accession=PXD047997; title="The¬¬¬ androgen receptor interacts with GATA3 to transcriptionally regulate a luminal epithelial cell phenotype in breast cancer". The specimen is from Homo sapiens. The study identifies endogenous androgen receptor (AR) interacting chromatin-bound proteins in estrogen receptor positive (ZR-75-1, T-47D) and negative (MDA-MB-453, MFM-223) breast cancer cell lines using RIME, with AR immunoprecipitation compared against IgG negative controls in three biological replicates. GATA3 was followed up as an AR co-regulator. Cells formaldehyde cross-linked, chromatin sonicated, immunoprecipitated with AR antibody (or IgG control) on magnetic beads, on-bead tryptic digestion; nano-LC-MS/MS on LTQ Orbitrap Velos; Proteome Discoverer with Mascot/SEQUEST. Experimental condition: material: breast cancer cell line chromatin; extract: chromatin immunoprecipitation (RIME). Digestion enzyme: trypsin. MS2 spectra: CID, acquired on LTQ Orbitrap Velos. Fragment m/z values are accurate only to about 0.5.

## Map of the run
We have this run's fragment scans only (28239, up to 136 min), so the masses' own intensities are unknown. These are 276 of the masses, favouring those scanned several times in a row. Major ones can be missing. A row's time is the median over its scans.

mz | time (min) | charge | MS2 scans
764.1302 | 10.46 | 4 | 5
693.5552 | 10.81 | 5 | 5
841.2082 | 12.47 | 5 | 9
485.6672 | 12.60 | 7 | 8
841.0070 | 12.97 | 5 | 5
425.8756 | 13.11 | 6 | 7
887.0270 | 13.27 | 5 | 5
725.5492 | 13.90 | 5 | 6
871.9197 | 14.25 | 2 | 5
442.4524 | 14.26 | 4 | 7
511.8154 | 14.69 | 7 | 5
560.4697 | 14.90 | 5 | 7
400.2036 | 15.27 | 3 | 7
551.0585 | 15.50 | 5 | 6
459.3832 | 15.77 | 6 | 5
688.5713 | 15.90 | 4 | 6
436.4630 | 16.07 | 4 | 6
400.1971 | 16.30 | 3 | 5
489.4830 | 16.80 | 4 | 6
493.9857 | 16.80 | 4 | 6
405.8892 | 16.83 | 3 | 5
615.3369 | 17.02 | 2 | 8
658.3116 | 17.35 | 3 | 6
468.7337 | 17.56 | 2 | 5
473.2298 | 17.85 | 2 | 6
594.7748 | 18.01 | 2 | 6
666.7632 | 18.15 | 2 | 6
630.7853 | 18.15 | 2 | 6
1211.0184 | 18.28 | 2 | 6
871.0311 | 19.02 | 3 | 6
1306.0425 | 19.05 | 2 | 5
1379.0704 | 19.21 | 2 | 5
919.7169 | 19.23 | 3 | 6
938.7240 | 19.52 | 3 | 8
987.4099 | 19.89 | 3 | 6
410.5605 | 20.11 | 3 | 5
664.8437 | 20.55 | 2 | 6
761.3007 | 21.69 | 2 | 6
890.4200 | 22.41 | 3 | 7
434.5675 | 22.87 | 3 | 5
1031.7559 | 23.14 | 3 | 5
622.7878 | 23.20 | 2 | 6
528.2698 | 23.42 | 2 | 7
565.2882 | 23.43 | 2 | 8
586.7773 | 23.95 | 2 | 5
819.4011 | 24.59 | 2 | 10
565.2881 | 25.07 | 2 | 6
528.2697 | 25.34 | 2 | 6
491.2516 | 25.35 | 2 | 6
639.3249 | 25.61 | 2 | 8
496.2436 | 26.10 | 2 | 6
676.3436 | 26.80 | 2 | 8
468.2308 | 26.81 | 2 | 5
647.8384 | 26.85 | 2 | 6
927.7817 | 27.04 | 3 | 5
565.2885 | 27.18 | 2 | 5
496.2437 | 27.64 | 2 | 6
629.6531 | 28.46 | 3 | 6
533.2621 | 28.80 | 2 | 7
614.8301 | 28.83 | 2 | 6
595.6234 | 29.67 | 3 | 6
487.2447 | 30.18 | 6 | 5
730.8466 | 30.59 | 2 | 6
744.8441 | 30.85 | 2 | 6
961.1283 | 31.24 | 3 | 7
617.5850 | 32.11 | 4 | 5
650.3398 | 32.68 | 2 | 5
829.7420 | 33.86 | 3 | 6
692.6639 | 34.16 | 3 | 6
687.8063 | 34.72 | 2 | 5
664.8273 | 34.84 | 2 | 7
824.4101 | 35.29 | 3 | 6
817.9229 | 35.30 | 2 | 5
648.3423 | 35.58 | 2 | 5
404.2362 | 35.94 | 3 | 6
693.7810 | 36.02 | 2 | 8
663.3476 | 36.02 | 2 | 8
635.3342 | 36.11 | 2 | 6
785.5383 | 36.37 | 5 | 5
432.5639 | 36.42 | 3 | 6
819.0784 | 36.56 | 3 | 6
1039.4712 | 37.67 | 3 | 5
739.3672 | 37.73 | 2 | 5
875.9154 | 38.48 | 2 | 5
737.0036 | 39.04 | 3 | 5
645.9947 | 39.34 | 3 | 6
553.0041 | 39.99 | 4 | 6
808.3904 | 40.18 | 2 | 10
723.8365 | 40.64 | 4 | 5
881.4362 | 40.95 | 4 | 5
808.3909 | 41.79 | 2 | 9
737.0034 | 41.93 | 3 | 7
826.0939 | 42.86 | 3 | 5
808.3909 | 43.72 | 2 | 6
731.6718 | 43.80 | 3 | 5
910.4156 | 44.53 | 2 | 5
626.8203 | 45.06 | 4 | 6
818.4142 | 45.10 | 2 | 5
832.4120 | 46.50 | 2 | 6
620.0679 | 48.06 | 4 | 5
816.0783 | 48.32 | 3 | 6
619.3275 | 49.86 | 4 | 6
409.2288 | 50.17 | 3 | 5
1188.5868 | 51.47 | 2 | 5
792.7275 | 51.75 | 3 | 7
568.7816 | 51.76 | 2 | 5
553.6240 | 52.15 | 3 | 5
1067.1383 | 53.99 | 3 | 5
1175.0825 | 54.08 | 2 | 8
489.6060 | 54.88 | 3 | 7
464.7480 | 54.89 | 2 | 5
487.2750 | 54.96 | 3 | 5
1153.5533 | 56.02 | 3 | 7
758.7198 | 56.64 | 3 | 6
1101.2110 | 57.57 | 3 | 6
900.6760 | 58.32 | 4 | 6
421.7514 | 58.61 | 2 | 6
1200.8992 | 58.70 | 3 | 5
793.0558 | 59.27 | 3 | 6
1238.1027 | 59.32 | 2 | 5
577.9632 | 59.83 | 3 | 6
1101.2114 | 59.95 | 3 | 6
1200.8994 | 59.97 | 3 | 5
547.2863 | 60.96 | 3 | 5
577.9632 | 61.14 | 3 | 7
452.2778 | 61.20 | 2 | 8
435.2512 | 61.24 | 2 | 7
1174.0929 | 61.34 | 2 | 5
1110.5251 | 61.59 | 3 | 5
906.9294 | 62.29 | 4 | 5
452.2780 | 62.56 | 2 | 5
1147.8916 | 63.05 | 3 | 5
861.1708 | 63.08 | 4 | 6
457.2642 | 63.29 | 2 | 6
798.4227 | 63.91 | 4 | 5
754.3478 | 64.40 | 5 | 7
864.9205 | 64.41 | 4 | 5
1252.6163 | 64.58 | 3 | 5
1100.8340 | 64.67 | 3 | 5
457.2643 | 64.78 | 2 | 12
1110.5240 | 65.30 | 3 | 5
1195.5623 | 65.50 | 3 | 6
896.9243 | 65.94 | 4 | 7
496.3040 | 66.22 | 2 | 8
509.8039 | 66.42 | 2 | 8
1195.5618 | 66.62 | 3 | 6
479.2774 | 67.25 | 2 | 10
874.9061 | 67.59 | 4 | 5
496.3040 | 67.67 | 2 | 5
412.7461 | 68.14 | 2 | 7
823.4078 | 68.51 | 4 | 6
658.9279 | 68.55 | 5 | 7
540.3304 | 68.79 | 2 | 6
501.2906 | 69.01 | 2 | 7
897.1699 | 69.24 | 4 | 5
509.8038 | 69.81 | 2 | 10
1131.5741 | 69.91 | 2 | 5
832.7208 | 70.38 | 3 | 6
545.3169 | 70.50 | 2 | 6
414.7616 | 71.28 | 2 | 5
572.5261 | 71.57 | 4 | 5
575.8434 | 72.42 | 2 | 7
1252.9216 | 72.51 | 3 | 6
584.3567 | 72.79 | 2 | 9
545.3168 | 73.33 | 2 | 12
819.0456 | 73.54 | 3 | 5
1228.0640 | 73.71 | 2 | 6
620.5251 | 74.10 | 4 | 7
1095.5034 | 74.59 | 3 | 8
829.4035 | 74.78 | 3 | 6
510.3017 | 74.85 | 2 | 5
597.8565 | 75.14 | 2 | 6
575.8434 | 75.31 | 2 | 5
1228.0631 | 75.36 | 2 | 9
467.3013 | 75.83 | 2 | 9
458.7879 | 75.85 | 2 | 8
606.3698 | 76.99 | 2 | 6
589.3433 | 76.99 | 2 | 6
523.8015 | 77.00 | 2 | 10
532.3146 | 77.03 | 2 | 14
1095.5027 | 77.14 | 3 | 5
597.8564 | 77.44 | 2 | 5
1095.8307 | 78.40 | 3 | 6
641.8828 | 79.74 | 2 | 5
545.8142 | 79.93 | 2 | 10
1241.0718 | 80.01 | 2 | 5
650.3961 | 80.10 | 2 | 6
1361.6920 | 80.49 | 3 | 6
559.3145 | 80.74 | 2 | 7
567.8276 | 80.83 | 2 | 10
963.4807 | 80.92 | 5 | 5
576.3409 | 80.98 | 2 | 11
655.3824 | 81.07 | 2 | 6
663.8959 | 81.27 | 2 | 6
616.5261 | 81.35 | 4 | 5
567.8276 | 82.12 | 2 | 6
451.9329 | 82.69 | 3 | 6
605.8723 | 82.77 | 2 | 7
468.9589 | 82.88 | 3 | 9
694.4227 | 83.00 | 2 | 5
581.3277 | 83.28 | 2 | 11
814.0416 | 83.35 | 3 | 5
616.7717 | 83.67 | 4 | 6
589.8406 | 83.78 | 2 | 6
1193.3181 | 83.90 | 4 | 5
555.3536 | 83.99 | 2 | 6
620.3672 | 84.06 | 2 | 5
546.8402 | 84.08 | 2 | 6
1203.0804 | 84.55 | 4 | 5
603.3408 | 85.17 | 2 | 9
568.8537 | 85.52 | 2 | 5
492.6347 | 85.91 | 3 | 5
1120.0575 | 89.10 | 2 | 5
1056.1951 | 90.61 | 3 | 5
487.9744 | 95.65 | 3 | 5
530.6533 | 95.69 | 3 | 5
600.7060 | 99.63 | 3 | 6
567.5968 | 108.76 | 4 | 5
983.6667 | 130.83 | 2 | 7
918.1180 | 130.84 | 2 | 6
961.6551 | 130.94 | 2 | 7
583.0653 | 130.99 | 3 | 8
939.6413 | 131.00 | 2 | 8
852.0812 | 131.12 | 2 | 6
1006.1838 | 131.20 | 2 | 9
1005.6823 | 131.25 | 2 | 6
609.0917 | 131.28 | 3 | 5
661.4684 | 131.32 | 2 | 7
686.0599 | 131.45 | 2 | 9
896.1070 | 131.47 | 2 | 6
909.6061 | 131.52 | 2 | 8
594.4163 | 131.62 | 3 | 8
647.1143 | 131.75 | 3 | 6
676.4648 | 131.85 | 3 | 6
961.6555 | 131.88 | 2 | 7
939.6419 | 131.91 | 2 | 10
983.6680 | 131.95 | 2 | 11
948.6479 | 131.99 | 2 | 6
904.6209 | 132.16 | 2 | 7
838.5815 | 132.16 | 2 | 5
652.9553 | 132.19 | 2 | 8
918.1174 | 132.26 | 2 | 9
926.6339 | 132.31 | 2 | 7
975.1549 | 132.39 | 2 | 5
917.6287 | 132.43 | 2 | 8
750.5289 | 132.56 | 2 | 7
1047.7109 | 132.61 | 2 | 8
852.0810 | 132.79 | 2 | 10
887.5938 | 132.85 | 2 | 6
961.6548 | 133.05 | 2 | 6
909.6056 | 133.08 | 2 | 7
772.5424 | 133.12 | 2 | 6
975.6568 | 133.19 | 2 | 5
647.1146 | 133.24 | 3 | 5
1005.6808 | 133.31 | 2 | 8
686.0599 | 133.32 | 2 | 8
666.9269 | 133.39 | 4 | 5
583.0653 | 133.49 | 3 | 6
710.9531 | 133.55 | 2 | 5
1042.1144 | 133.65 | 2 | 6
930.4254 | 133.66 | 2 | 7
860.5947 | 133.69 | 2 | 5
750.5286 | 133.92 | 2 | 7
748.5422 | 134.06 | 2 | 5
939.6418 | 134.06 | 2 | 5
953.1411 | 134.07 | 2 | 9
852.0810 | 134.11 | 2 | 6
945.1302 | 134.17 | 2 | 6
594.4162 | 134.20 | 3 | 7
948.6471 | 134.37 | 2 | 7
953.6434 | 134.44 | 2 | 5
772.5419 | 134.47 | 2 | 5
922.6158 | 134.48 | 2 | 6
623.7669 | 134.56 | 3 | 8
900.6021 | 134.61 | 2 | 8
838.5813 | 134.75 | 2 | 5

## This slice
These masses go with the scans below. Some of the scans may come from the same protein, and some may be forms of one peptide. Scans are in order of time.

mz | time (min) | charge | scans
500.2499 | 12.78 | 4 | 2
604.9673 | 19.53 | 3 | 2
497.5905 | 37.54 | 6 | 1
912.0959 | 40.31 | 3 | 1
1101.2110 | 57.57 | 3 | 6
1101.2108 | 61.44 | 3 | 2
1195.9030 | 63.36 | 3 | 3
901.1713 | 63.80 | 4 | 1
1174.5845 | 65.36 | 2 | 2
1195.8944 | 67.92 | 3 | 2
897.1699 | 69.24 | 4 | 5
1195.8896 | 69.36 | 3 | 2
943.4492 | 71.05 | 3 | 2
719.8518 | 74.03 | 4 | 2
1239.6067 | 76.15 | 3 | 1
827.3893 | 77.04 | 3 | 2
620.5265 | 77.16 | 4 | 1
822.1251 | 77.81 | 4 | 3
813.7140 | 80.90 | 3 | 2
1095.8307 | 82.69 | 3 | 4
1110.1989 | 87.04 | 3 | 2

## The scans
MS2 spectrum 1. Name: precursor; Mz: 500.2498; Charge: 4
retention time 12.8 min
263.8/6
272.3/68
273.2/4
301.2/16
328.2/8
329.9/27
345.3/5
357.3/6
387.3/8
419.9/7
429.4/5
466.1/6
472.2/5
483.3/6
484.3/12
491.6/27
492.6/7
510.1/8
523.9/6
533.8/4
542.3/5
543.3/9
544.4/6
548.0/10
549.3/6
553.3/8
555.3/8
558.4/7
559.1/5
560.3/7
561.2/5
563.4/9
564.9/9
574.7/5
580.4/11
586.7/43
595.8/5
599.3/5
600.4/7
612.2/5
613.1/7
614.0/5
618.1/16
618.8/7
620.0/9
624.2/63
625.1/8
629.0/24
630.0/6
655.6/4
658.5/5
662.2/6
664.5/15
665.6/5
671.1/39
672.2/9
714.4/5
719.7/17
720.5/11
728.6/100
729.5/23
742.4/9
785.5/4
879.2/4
Best candidate: KLN(deam)DAQAPKEEDNN(deam)KPGK (0.65) / KLN(deam)DAQAPKEEDN(deam)NKPGK (0.20) / KLNDAQ(deam)APKEEDN(deam)NKPGK (0.05)
Too few site-determining ions to place the modification firmly.
Assigned peaks under the best match:
b5++ 272.3
y3 301.2
y6++ 329.9
b3 357.3
y4 429.4
b4 472.2
b9++ 484.3
b5 543.3
y15+++ 548.0
y10++ 580.4
y16+++ 586.7
b17+++ or y17-H2O+++ 618.1
y11-H2O++ 620.0
y17+++ 624.2
y11++ 629.0
y6 658.5
y12++ 664.5
b12++ 671.1
y13++ 728.6
b7 742.4
b14++ 785.5

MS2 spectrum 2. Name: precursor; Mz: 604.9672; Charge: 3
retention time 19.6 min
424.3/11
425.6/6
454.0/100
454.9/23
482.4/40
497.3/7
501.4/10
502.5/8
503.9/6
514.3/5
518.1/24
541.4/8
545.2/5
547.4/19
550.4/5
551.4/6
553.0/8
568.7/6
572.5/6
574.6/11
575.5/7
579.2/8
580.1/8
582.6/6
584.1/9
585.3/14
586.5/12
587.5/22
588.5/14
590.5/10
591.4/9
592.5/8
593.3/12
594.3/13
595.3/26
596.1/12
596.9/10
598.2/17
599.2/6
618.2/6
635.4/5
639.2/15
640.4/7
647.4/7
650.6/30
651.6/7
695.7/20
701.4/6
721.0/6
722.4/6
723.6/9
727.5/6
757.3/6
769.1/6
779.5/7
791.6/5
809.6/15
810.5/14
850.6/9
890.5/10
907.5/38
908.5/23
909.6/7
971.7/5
Best candidate: VGPP(ox)GPSGNAGPP(ox)GPP(ox)GPAGK (0.30)
Assigned peaks:
b5 424.3
y10++ 454.0
y11++ 482.4
y12++ 518.1
y16++ 695.7
b9 779.5
y9 809.6
b10 850.6
b11 907.5
b11 isotope 908.5

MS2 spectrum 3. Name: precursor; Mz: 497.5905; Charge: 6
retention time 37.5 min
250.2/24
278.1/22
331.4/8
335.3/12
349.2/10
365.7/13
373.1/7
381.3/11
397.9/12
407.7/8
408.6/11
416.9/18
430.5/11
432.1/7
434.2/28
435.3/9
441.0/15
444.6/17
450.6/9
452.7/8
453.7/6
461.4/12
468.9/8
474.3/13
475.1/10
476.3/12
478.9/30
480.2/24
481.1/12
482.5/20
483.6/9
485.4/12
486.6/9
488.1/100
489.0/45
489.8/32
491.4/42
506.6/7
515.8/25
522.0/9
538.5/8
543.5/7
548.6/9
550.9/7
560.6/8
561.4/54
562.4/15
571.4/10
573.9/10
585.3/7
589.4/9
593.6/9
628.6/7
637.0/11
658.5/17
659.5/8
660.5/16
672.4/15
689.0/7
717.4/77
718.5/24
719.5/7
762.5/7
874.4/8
Best candidate: RLLEFCSVFKPAMPRSVVGTACMYFK (0.45)
Assigned peaks: none

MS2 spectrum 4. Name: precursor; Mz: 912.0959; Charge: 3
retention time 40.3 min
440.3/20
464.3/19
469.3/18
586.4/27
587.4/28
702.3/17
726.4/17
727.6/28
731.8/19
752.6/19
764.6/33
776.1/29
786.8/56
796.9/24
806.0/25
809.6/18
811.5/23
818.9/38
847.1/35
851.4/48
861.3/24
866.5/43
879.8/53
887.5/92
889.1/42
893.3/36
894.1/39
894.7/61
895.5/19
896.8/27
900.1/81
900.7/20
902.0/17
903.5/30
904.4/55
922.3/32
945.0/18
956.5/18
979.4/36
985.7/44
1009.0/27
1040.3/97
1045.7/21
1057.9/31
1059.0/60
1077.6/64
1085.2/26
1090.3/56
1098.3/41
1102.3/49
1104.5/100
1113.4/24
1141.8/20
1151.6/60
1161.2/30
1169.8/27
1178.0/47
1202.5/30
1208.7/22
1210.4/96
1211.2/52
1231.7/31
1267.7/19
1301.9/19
Best candidate: no reliable match

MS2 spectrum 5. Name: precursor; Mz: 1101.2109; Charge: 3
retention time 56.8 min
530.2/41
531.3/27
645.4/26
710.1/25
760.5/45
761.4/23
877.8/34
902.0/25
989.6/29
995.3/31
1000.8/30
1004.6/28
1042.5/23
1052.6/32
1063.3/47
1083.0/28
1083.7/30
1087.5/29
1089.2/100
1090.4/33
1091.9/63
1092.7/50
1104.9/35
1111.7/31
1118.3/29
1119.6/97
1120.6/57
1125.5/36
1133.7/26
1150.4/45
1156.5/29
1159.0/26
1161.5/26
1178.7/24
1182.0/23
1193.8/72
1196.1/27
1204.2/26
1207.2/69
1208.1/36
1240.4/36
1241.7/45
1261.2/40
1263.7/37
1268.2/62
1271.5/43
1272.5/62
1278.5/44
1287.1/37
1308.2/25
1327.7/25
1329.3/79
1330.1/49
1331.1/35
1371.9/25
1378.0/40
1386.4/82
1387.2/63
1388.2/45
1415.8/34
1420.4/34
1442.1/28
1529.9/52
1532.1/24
Best candidate: N(deam)GFIQSLKDDPSQSANVLGEAQKLN(deam)DSQAPK (0.35) / N(deam)GFIQSLKDDPSQSAN(deam)VLGEAQKLNDSQAPK (0.20) / N(deam)GFIQSLKDDPSQSANVLGEAQ(deam)KLNDSQAPK (0.15) / N(deam)GFIQSLKDDPSQ(deam)SANVLGEAQKLNDSQAPK (0.05)
Too few site-determining ions to place the modification firmly.
Assigned peaks under the best match:
y5 530.2
y6 645.4
y7 760.5
b17++ 902.0
b9 1004.6
b20-H2O++ 1042.5
y21++ 1091.9
b10 1119.6
b10 isotope 1120.6
y23++ 1207.2
y24++ or b24++ 1271.5
y25++ 1327.7
b25++ 1329.3
y13 or b26++ 1386.4
b29++ 1529.9

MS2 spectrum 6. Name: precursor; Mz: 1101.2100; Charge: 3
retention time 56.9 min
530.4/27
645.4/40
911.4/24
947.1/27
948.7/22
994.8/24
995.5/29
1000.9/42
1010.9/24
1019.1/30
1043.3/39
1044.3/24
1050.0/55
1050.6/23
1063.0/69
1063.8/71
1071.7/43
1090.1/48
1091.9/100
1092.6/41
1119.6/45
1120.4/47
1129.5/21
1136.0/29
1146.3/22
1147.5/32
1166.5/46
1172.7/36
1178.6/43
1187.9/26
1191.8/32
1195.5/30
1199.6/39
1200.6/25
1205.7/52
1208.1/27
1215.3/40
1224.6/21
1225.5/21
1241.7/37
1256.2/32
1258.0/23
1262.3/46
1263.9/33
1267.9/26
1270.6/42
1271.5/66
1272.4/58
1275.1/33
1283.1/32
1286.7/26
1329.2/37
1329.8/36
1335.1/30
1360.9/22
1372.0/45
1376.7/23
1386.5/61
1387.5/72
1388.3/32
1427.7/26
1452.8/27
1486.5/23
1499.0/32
Best candidate: N(deam)GFIQSLKDDPSQSANVLGEAQKLN(deam)DSQAPK (0.45) / N(deam)GFIQSLKDDPSQSAN(deam)VLGEAQKLNDSQAPK (0.05) / NGFIQSLKDDPSQSAN(deam)VLGEAQKLN(deam)DSQAPK (0.05) / N(deam)GFIQSLKDDPSQSANVLGEAQ(deam)KLNDSQAPK (0.05)
Too few site-determining ions to place the modification firmly.
Assigned peaks under the best match:
y5 530.4
y6 645.4
y28+++ 994.8
y30+++ 1063.0
y21++ 1091.9
b10 1119.6
y10 1129.5
b23++ 1215.3
y24++ or b24++ 1271.5
b25++ 1329.2
y12 1329.8
y13 or b26++ 1386.5

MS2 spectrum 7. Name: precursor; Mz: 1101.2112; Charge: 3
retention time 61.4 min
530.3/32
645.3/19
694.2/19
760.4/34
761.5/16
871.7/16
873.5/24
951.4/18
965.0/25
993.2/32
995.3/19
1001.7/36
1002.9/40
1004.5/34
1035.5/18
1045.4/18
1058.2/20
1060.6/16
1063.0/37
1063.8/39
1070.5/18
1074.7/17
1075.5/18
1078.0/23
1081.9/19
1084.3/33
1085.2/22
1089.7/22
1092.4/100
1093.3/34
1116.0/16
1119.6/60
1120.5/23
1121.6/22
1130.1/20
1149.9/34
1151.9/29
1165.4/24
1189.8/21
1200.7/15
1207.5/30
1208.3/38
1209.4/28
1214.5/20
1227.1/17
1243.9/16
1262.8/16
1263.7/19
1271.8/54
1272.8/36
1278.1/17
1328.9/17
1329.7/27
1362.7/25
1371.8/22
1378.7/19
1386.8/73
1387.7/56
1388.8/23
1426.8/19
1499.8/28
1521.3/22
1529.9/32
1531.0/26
Best candidate: N(deam)GFIQSLKDDPSQSANVLGEAQKLN(deam)DSQAPK (0.60) / NGFIQSLKDDPSQSAN(deam)VLGEAQKLN(deam)DSQAPK (0.15) / NGFIQSLKDDPSQ(deam)SANVLGEAQKLN(deam)DSQAPK (0.05)
Too few site-determining ions to place the modification firmly.
Assigned peaks under the best match:
y5 530.3
y6 645.3
y7 760.4
y8 873.5
y9 1001.7
b9 1004.5
y30+++ 1063.0
y21++ 1092.4
b10 1119.6
b10 isotope 1120.5
y22++ 1149.9
y11 1200.7
y23++ 1207.5
y12 1329.7
y13 or b26++ 1386.8
y14 1499.8
b29++ 1529.9

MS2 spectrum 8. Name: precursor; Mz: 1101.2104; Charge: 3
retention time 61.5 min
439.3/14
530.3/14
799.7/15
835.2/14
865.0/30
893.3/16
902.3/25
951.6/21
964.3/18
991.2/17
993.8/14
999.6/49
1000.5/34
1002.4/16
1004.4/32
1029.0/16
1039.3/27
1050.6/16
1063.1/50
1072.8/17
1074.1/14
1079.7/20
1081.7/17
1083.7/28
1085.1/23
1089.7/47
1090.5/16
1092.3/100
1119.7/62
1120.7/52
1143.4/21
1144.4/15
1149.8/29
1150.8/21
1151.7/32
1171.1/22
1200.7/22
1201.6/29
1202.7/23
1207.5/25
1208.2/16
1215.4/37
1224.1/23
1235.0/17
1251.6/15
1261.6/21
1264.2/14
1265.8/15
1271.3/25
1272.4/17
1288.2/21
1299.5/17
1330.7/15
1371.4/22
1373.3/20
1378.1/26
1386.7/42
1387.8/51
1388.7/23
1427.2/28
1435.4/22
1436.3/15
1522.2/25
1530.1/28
Best candidate: N(deam)GFIQSLKDDPSQSANVLGEAQ(deam)KLNDSQAPK (0.50) / N(deam)GFIQSLKDDPSQSANVLGEAQKLN(deam)DSQAPK (0.15) / N(deam)GFIQSLKDDPSQSAN(deam)VLGEAQKLNDSQAPK (0.15)
Too few site-determining ions to place the modification firmly.
Assigned peaks under the best match:
y5 530.3
b17++ 902.3
b9 1004.4
y30+++ 1063.1
y21++ 1092.3
b10 1119.7
b10 isotope 1120.7
y22++ 1149.8
b22++ 1151.7
y11 1200.7
b23++ 1215.4
y24++ 1271.3
y26++ 1371.4
y13 or b26++ 1386.7
y27++ 1435.4
b29++ 1530.1

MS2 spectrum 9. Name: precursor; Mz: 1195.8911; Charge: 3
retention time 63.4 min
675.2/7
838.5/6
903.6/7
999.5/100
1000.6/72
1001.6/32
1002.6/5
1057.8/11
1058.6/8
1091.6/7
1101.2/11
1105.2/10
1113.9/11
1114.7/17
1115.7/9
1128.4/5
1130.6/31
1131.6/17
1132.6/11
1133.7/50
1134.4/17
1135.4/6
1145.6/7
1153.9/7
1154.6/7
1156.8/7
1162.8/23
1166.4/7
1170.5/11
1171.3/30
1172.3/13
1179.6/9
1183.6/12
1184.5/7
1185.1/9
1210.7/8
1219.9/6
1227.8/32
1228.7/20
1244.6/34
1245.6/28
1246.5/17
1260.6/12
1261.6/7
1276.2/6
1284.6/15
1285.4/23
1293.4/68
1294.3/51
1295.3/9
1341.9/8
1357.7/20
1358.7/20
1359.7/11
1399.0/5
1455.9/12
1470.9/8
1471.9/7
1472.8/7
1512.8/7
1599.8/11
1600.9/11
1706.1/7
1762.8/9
Best candidate: ADAQQNKFN(deam)KDQQ(deam)SAFYEILNMPNLNEEQR (0.15) / ADAQQNKFN(deam)KDQ(deam)QSAFYEILNMPNLNEEQR (0.10) / ADAQQN(deam)KFNKDQQ(deam)SAFYEILNMPNLNEEQR (0.10) / ADAQQN(deam)KFNKDQ(deam)QSAFYEILNMPNLNEEQR (0.05)
Too few site-determining ions to place the modification firmly.
Assigned peaks under the best match:
y5 675.2
y8 999.5
y8 isotope 1000.6
y9 1130.6
y9 isotope 1131.6
b20-H2O++ or y19++ 1162.8
b20++ 1171.3
y10 1244.6
y10 isotope 1245.6
y21++ 1284.6
y11 1357.7
y11 isotope 1358.7
y12 1470.9
y12 isotope 1471.9
y13 1599.8
y14 1762.8

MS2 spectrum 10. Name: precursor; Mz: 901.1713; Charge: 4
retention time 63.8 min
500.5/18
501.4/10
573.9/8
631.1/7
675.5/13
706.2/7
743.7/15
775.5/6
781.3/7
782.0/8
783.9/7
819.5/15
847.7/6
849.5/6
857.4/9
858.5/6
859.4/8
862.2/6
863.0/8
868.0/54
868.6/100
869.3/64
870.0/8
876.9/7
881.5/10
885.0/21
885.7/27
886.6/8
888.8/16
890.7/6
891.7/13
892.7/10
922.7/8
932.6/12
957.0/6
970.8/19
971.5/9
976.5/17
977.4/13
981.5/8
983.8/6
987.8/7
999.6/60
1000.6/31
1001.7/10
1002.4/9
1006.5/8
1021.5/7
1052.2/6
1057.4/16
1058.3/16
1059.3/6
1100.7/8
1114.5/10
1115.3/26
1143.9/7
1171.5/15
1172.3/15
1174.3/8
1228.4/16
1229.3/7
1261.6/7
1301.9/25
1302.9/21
Best candidate: ADAQQNKFNKDQQSAFYEILN(deam)M(ox)PNLNEEQR via the M+1 peak (0.40) / ADAQ(deam)QNKFNKDQQSAFYEILNM(ox)PNLNEEQR via the M+1 peak (0.05)
Assigned peaks under the best match:
y8++ or b9-H2O++ 500.5
y5 675.5
b22+++ 868.0
y14++ 890.7
y8-H2O 981.5
y8 or y16++ 999.6
b18++ or b27+++ 1057.4
b19++ 1114.5
y19++ or y29-H2O+++ 1171.5
b21++ or y20++ 1228.4
y10 1261.6
b22++ 1301.9

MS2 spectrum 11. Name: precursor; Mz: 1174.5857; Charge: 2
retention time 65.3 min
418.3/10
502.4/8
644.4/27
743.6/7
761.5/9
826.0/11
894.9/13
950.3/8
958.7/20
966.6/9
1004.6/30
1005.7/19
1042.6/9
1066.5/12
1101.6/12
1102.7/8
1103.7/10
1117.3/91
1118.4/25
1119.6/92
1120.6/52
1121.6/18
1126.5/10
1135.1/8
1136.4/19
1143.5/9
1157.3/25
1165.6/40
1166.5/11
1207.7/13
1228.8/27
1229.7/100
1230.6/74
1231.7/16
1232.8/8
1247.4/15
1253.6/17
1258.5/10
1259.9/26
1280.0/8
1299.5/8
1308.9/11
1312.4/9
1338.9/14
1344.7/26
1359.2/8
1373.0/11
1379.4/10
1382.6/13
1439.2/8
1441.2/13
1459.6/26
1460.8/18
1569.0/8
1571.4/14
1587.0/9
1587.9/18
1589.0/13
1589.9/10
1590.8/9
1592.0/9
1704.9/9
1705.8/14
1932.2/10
Best candidate: N(deam)GFIQSLKDDPSQSAN(deam)LLAEAK (0.80) / N(deam)GFIQSLKDDPSQ(deam)SANLLAEAK (0.15)
Too few site-determining ions to place the modification firmly.
Assigned peaks under the best match:
y4 418.3
y6 644.4
b7-H2O 743.6
b7 761.5
y18++ 958.7
b9 1004.6
b9 isotope 1005.7
b10-H2O or b21++ 1101.6
y21++ 1117.3
b10 1119.6
b10 isotope 1120.6
precursor-H2O++ 1165.6
y12 1229.7
y12 isotope 1230.6
y13 1344.7
y14 1459.6
y14 isotope 1460.8
y15 1587.9
y15 isotope 1589.0
b16 1704.9

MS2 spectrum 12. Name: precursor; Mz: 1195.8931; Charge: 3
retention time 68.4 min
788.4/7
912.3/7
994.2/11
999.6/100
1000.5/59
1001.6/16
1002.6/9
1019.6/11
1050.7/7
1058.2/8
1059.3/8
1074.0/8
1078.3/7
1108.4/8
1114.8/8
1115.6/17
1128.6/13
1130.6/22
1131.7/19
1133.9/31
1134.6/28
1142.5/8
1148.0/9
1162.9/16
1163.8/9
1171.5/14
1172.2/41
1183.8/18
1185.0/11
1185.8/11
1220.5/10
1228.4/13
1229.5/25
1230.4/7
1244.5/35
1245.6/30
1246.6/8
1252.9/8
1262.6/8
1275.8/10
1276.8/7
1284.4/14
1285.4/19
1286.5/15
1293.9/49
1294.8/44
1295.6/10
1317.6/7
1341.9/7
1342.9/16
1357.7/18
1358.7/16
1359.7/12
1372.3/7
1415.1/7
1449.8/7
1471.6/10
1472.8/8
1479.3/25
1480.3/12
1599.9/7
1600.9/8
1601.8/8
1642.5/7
Best candidate: ADAQQN(deam)KFN(deam)KDQQSAFYEILNMPNLNEEQR (0.50) / ADAQQ(deam)NKFN(deam)KDQQSAFYEILNMPNLNEEQR (0.20) / ADAQ(deam)QNKFN(deam)KDQQSAFYEILNMPNLNEEQR (0.10) / ADAQQN(deam)KFNKDQQ(deam)SAFYEILNMPNLNEEQR (0.05)
Too few site-determining ions to place the modification firmly.
Assigned peaks under the best match:
y6 788.4
b17++ 994.2
y8 999.6
y8 isotope 1000.5
b9 1019.6
y9 1130.6
y9 isotope 1131.7
y28+++ 1133.9
y19++ or b20-H2O++ 1162.9
b20++ 1171.5
y20++ 1220.5
y10 1244.5
b11 1262.6
y21++ 1284.4
b22++ 1293.9
y22++ 1341.9
b23++ 1342.9
y11 1357.7
y11 isotope 1358.7
y23++ 1415.1
y24++ 1479.3
y13 1599.9
y26++ 1600.9
b28++ 1642.5

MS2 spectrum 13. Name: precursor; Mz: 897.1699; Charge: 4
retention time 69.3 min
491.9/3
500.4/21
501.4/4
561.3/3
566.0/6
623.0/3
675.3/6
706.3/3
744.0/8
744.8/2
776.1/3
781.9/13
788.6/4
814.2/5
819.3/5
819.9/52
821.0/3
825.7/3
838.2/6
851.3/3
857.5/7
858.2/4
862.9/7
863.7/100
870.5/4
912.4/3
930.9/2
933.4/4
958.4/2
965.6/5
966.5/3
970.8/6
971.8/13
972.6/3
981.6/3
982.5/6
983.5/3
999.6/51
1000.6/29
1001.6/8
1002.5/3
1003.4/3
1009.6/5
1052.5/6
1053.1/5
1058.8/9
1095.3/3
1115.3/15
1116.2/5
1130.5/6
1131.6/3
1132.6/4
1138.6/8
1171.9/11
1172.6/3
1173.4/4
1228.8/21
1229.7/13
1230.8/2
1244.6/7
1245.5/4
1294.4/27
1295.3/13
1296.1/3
Best candidate: ADAQQN(deam)KFN(deam)KDQQSAFYEILNMPNLNEEQR (0.20) / ADAQ(deam)QN(deam)KFNKDQQSAFYEILNMPNLNEEQR (0.10) / ADAQQ(deam)N(deam)KFNKDQQSAFYEILNMPNLNEEQR (0.10) / ADAQ(deam)QNKFN(deam)KDQQSAFYEILNMPNLNEEQR (0.05)
Too few site-determining ions to place the modification firmly.
Assigned peaks under the best match:
y8++ 500.4
y4 561.3
y5 675.3
b19+++ 744.0
b16++ 912.4
y8 999.6
y8 isotope 1000.6
b18++ 1058.8
b19++ 1115.3
b20++ 1171.9
b21++ 1228.8
b22++ 1294.4

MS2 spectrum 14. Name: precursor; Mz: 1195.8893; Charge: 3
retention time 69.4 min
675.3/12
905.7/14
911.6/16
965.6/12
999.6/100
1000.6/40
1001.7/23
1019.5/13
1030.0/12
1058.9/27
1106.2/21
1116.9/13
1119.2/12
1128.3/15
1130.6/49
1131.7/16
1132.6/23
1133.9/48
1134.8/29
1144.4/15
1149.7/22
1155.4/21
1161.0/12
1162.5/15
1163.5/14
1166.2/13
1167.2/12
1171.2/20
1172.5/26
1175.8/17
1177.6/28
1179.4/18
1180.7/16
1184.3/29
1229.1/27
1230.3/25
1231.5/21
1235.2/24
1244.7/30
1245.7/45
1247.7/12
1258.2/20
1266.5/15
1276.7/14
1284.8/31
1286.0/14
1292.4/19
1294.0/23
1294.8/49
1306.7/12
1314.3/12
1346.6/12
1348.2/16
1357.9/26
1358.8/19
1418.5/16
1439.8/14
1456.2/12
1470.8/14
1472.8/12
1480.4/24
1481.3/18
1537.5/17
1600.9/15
Best candidate: ADAQQN(deam)KFN(deam)KDQQSAFYEILNMPNLNEEQR (0.15) / ADAQQNKFN(deam)KDQQSAFYEILN(deam)MPNLNEEQR (0.10) / ADAQQN(deam)KFNKDQQSAFYEILN(deam)MPNLNEEQR (0.10) / ADAQQNKFNKDQQ(deam)SAFYEILN(deam)MPNLNEEQR (0.05)
Too few site-determining ions to place the modification firmly.
Assigned peaks under the best match:
y5 675.3
y8 999.6
y8 isotope 1000.6
b9 1019.5
b18++ 1058.9
y9 1130.6
y9 isotope 1131.7
y29+++ 1172.5
y10 1244.7
b11-NH3 1245.7
y11 1357.9
y11 isotope 1358.8
b25++ 1456.2
y12 1470.8
y26++ 1600.9

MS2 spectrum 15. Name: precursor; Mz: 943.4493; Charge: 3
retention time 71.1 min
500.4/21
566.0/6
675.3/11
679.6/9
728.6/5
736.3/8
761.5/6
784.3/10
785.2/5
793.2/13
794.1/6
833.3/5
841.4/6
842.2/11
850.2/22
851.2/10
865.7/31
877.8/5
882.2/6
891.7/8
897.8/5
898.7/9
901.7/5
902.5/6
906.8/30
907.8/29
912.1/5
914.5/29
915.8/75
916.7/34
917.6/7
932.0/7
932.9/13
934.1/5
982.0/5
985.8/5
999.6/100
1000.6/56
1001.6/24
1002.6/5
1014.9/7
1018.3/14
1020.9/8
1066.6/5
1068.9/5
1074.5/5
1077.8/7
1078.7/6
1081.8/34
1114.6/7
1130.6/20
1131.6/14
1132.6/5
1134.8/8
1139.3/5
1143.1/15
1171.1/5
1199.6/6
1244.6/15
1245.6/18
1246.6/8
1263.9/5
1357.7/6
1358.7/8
Best candidate: FNKDQQSAFYEILNMPNLNEEQR (0.99)
Assigned peaks:
y8++ 500.4
y5 675.3
y11++ 679.6
b6 761.5
b13++ 793.2
b14++ 850.2
y14++ 882.2
y7 902.5
b15++ 915.8
y8 999.6
y8 isotope 1000.6
b9 1066.6
b18++ 1077.8
y9 1130.6
y9 isotope 1131.6
b19++ 1134.8
y10 1244.6
b21++ 1263.9
y11 1357.7
b11 1358.7

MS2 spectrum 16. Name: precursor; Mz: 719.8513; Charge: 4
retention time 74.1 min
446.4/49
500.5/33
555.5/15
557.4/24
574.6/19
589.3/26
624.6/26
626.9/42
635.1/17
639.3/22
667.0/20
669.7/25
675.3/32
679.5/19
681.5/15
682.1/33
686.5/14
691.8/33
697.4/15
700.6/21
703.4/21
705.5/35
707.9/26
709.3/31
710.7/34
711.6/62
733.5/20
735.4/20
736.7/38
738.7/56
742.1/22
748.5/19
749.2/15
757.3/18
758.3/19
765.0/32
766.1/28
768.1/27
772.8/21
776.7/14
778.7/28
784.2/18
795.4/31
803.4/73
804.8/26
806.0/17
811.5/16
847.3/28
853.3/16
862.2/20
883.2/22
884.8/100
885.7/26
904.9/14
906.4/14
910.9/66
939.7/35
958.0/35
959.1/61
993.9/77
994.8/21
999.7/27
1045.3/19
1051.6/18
Best candidate: FNKEQQN(deam)AFYEILHLPN(deam)LNEEQR (0.30) / FN(deam)KEQQNAFYEILHLPN(deam)LNEEQR (0.20) / FN(deam)KEQQN(deam)AFYEILHLPNLNEEQR (0.10) / FNKEQ(deam)QNAFYEILHLPN(deam)LNEEQR (0.05)
Too few site-determining ions to place the modification firmly.
Assigned peaks under the best match:
y5 675.3
y12++ 738.7
b12++ or b6-H2O 757.3
y13++ 803.4
y14++ 884.8
y16++ 993.9
b17++ 1045.3
y17++ 1051.6

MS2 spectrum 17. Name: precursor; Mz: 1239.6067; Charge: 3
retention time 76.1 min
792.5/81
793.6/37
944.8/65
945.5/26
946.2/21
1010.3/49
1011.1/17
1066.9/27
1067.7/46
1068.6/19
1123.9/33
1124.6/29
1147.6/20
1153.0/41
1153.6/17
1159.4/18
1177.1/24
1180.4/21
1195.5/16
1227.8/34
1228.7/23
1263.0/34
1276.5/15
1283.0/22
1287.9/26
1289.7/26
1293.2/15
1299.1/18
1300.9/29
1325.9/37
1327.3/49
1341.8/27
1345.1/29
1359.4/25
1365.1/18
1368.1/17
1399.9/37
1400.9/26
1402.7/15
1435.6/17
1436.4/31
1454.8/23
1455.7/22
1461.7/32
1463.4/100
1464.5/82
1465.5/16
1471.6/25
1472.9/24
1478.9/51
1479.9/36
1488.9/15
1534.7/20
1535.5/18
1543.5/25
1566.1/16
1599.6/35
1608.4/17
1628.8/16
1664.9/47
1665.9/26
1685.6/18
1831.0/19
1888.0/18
Relative to scan 15, this peptide measures about 888.47 Da heavier. Shifted by that mass, divided by the ion's charge: that scan's y8 to 1888.0 (y16 here), y8++ to 944.8 (y16++ here), y11++ to 1123.9 (y19++ here).
Best candidate: FNKDQQSAFYEILNMPNLNEEQRN(deam)GFIQSLK (0.80)
Assigned peaks:
y7 792.5
y7 isotope 793.6
y16++ 944.8
y17++ 1010.3
y19++ 1123.9
y20++ 1180.4
y22++ 1325.9
y23++ 1399.9
y24++ 1435.6
b24++ 1463.4
b12 1471.6
y25++ 1478.9
y16 1888.0

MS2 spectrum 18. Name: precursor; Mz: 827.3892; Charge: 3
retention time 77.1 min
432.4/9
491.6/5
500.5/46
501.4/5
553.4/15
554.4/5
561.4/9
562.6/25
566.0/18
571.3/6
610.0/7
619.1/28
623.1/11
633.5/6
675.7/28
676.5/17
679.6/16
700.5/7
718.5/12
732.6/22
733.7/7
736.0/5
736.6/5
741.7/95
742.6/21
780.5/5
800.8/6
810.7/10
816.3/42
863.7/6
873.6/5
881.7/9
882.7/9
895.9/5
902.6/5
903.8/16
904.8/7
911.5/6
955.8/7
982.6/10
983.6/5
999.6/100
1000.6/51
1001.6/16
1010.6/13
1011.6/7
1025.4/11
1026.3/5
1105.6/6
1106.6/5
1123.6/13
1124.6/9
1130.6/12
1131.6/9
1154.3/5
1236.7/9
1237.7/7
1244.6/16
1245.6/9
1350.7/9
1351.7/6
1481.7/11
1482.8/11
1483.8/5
Best candidate: EQQNAFYEILNMPNLNEEQR (0.99)
Assigned peaks:
y3 432.4
b4 or y8++ 500.5
b5-H2O 553.4
y4 561.4
b9++ 562.6
y9++ 566.0
b5 571.3
b10-H2O++ 610.0
b10++ 619.1
y10++ 623.1
y11++ 679.6
b6-H2O 700.5
b6 718.5
b12-H2O++ 732.6
y12++ 736.0
b12++ 741.7
y13++ 800.8
y7 902.6
b15++ 903.8
y15++ 955.8
y8 999.6
y8 isotope 1000.6
b8 1010.6
b8 isotope 1011.6
b17++ 1025.4
b9-H2O 1105.6
b9 1123.6
b9 isotope 1124.6
y9 1130.6
y9 isotope 1131.6
b10 1236.7
b10 isotope 1237.7
y10 1244.6
y10 isotope 1245.6
b11 1350.7
b11 isotope 1351.7
b12 1481.7
b12 isotope 1482.8

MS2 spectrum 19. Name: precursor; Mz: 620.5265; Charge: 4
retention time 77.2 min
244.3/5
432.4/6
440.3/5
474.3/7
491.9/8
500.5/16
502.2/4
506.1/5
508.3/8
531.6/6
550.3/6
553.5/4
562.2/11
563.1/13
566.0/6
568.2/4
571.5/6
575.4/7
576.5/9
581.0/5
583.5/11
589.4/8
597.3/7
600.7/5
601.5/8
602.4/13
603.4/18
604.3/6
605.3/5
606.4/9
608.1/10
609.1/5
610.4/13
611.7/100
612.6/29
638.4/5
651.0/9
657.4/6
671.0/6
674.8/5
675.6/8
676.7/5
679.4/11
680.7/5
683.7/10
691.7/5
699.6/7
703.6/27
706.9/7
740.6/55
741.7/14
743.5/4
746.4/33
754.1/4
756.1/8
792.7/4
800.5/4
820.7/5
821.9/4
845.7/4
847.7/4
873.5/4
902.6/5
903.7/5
Best candidate: unidentified

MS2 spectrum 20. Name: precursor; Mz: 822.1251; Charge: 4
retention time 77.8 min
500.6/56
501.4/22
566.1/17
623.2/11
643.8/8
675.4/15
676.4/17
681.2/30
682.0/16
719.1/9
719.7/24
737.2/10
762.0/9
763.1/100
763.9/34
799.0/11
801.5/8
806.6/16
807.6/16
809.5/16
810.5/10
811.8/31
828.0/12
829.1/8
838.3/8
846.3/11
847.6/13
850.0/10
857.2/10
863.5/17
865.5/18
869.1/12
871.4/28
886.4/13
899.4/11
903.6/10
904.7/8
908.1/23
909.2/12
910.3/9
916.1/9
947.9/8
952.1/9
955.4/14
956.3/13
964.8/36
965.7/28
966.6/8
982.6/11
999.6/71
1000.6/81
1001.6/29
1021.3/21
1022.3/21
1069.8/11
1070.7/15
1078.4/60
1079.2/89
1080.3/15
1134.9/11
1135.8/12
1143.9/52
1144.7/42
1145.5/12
Best candidate: ADN(deam)NFN(deam)KEQQNAFYEILNMPNLNEEQR (0.05) / ADN(deam)N(deam)FNKEQQNAFYEILNMPNLNEEQR (0.05) / ADNN(deam)FN(deam)KEQQNAFYEILNMPNLNEEQR (0.05) / ADN(deam)NFNKEQQN(deam)AFYEILNMPNLNEEQR (0.05)
Too few site-determining ions to place the modification firmly.
Assigned peaks under the best match:
y8++ 500.6
y5 675.4
b16++ 964.8
y8 999.6
b18++ 1078.4
b19++ 1143.9

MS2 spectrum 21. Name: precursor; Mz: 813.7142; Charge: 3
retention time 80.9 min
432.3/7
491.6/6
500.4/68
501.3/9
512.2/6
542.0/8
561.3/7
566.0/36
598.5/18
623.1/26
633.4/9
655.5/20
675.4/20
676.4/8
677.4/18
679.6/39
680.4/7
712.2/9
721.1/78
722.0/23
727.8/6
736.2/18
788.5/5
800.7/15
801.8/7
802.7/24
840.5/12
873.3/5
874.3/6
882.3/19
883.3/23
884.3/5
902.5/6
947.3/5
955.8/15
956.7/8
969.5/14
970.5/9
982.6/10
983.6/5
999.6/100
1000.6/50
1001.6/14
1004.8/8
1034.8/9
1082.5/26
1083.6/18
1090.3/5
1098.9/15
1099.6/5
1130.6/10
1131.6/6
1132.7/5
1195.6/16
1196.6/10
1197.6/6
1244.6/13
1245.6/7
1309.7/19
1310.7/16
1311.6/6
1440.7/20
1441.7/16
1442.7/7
Relative to scan 15, this peptide measures about 389.21 Da lighter. Shared peaks include scan 15's y5, y7, y8, y8++, y9, y10, y11++ and y14++. Moved by the same mass, divided by the ion's charge: that scan's b9 to 677.4 (b6 here), b11 to 969.5 (b8 here), b13++ to 598.5 (b10++ here), b14++ to 655.5 (b11++ here), b15++ to 721.1 (b12++ here).
Best candidate: DQQSAFYEILNMPNLNEEQR (0.99)
Assigned peaks:
y3 432.3
y8++ 500.4
b5-H2O 512.2
y4 561.3
y9++ 566.0
b10++ 598.5
y10++ 623.1
b11++ 655.5
y5 675.4
y5 isotope 676.4
b6 677.4
y11++ 679.6
b12++ 721.1
y12++ 736.2
y6 788.5
y13++ 800.7
b7 840.5
y14++ 882.3
b15++ 883.3
y7 902.5
y15++ 955.8
b8 969.5
b8 isotope 970.5
y8 999.6
y8 isotope 1000.6
b17++ 1004.8
y17++ 1034.8
b9 1082.5
b9 isotope 1083.6
y18++ 1098.9
y9 1130.6
y9 isotope 1131.6
b10 1195.6
b10 isotope 1196.6
y10 1244.6
y10 isotope 1245.6
b11 1309.7
b11 isotope 1310.7
b12 1440.7
b12 isotope 1441.7

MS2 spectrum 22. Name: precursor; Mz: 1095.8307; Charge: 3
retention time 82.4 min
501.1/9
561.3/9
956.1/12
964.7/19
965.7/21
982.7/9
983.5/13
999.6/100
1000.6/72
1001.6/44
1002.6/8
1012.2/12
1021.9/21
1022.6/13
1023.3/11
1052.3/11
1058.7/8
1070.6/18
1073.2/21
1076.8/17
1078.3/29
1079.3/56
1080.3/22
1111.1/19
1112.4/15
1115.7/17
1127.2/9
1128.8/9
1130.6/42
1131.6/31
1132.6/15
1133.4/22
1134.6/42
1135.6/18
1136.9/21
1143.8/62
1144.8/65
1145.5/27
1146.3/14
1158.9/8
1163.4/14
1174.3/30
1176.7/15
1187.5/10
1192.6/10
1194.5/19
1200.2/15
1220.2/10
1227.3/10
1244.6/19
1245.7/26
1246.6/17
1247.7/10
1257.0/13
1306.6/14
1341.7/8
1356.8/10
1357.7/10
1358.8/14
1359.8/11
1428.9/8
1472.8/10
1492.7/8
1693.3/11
Best candidate: ADN(deam)NFNKEQQN(deam)AFYEILNMPNLNEEQR (0.15) / ADN(deam)NFNKEQQNAFYEILNMPNLN(deam)EEQR (0.15) / ADN(deam)NFNKEQQNAFYEILNMPN(deam)LNEEQR (0.10) / ADN(deam)NFNKEQQNAFYEILN(deam)MPNLNEEQR (0.05)
Too few site-determining ions to place the modification firmly.
Assigned peaks under the best match:
y4 561.3
y8 999.6
y8 isotope 1000.6
b17++ 1021.9
y9 1130.6
y9 isotope 1131.6
b19++ 1143.8
y19++ 1176.7
b20++ 1192.6
y10 1244.6
y11 1357.7

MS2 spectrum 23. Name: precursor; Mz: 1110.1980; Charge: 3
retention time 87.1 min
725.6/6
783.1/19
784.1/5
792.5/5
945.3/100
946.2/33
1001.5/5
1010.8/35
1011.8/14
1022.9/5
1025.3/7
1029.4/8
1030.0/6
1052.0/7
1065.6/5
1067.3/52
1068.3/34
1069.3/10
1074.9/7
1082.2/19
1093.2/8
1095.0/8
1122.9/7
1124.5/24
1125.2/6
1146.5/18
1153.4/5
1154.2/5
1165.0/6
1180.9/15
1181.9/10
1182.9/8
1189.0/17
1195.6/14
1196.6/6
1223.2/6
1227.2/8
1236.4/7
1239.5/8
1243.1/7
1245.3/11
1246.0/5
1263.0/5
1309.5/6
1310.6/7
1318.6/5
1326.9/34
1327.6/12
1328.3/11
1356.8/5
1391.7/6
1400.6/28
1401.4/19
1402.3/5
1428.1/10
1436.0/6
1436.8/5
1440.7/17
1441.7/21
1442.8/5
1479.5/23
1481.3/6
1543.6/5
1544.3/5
Relative to scan 21, the neutral mass is about 889.45 Da heavier. The peaks in common include that scan's b10 and b12. Moved by the same mass, divided by the ion's charge: scan 21's y8++ to 945.3 (y16++ here), y9++ to 1010.8 (y17++ here), y10++ to 1067.3 (y18++ here), y12++ to 1180.9 (y20++ here), y13++ to 1245.3 (y21++ here).
Best candidate: DQQSAFYEILNMPNLN(deam)EEQRN(deam)GFIQSLK (0.55) / DQQSAFYEILNMPNLNEEQ(deam)RN(deam)GFIQSLK (0.15) / DQQSAFYEILNMPN(deam)LNEEQRN(deam)GFIQSLK (0.10)
Too few site-determining ions to place the modification firmly.
Assigned peaks under the best match:
y13++ 783.1
y7 792.5
y16++ 945.3
y17++ 1010.8
y18++ 1067.3
y19++ or b19-H2O++ 1124.5
y20++ 1180.9
b10 1195.6
b10 isotope 1196.6
y21++ 1245.3
y22++ 1326.9
y23++ 1400.6
b24++ 1428.1
b12 1440.7
y25++ 1479.5

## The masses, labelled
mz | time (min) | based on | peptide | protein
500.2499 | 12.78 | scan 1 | KLN(deam)DAQAPKEEDNN(deam)KPGK (site uncertain) | spa of Staphylococcus aureus, a contaminant
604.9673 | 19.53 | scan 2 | VGPP(ox)GPSGNAGPP(ox)GPP(ox)GPAGK (only a guess) | COL1A1, if the peptide is right
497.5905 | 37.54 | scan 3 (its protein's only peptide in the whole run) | RLLEFCSVFKPAMPRSVVGTACMYFK (only a guess) | CCNH, if the peptide is right (rests on one peptide)
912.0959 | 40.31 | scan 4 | not assigned | -
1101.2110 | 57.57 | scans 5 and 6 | N(deam)GFIQSLKDDPSQSANVLGEAQKLN(deam)DSQAPK (only a guess) | spa of Staphylococcus aureus, a contaminant, if the peptide is right
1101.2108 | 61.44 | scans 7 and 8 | N(deam)GFIQSLKDDPSQSANVLGEAQKLN(deam)DSQAPK (site uncertain) | spa of Staphylococcus aureus, a contaminant
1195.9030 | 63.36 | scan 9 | ADAQQNKFN(deam)KDQQ(deam)SAFYEILNMPNLNEEQR (only a guess) | spa of Staphylococcus aureus, a contaminant, if the peptide is right
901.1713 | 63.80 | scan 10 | ADAQQNKFNKDQQSAFYEILN(deam)M(ox)PNLNEEQR via the M+1 peak (only a guess) | spa of Staphylococcus aureus, a contaminant, if the peptide is right
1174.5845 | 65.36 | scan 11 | N(deam)GFIQSLKDDPSQSAN(deam)LLAEAK (site uncertain) | spa of Staphylococcus aureus, a contaminant
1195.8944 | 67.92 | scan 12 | ADAQQN(deam)KFN(deam)KDQQSAFYEILNMPNLNEEQR (site uncertain) | spa of Staphylococcus aureus, a contaminant
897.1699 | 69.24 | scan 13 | ADAQQN(deam)KFN(deam)KDQQSAFYEILNMPNLNEEQR (only a guess) | spa of Staphylococcus aureus, a contaminant, if the peptide is right
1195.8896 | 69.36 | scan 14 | ADAQQN(deam)KFN(deam)KDQQSAFYEILNMPNLNEEQR (only a guess) | spa of Staphylococcus aureus, a contaminant, if the peptide is right
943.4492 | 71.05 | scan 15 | FNKDQQSAFYEILNMPNLNEEQR | spa of Staphylococcus aureus, a contaminant
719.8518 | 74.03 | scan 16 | FNKEQQN(deam)AFYEILHLPN(deam)LNEEQR (only a guess) | spa of Staphylococcus aureus, a contaminant, if the peptide is right
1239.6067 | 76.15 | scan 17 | FNKDQQSAFYEILNMPNLNEEQRN(deam)GFIQSLK (uncertain) | spa of Staphylococcus aureus, a contaminant, if the peptide is right
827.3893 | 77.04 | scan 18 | EQQNAFYEILNMPNLNEEQR | spa of Staphylococcus aureus, a contaminant
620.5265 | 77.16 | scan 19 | not assigned | -
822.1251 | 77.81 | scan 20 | ADN(deam)NFN(deam)KEQQNAFYEILNMPNLNEEQR (only a guess) | spa of Staphylococcus aureus, a contaminant, if the peptide is right
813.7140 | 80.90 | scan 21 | DQQSAFYEILNMPNLNEEQR | spa of Staphylococcus aureus, a contaminant
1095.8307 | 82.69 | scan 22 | ADN(deam)NFNKEQQN(deam)AFYEILNMPNLNEEQR (only a guess) | spa of Staphylococcus aureus, a contaminant, if the peptide is right
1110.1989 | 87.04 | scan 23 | DQQSAFYEILNMPNLN(deam)EEQRN(deam)GFIQSLK (site uncertain) | spa of Staphylococcus aureus, a contaminant

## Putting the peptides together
- Scans 1, 7, 8, 11, 12, 15, 18, 21 and 23: 8 peptides of Immunoglobulin G-binding protein A (spa, P38507, Staphylococcus aureus), a common contaminant. These scans cover residues 62-130, 161-202 and 319-336 of its 508 residues. Scans 5, 6, 9, 10, 13, 14, 16, 17, 20 and 22 may belong here too.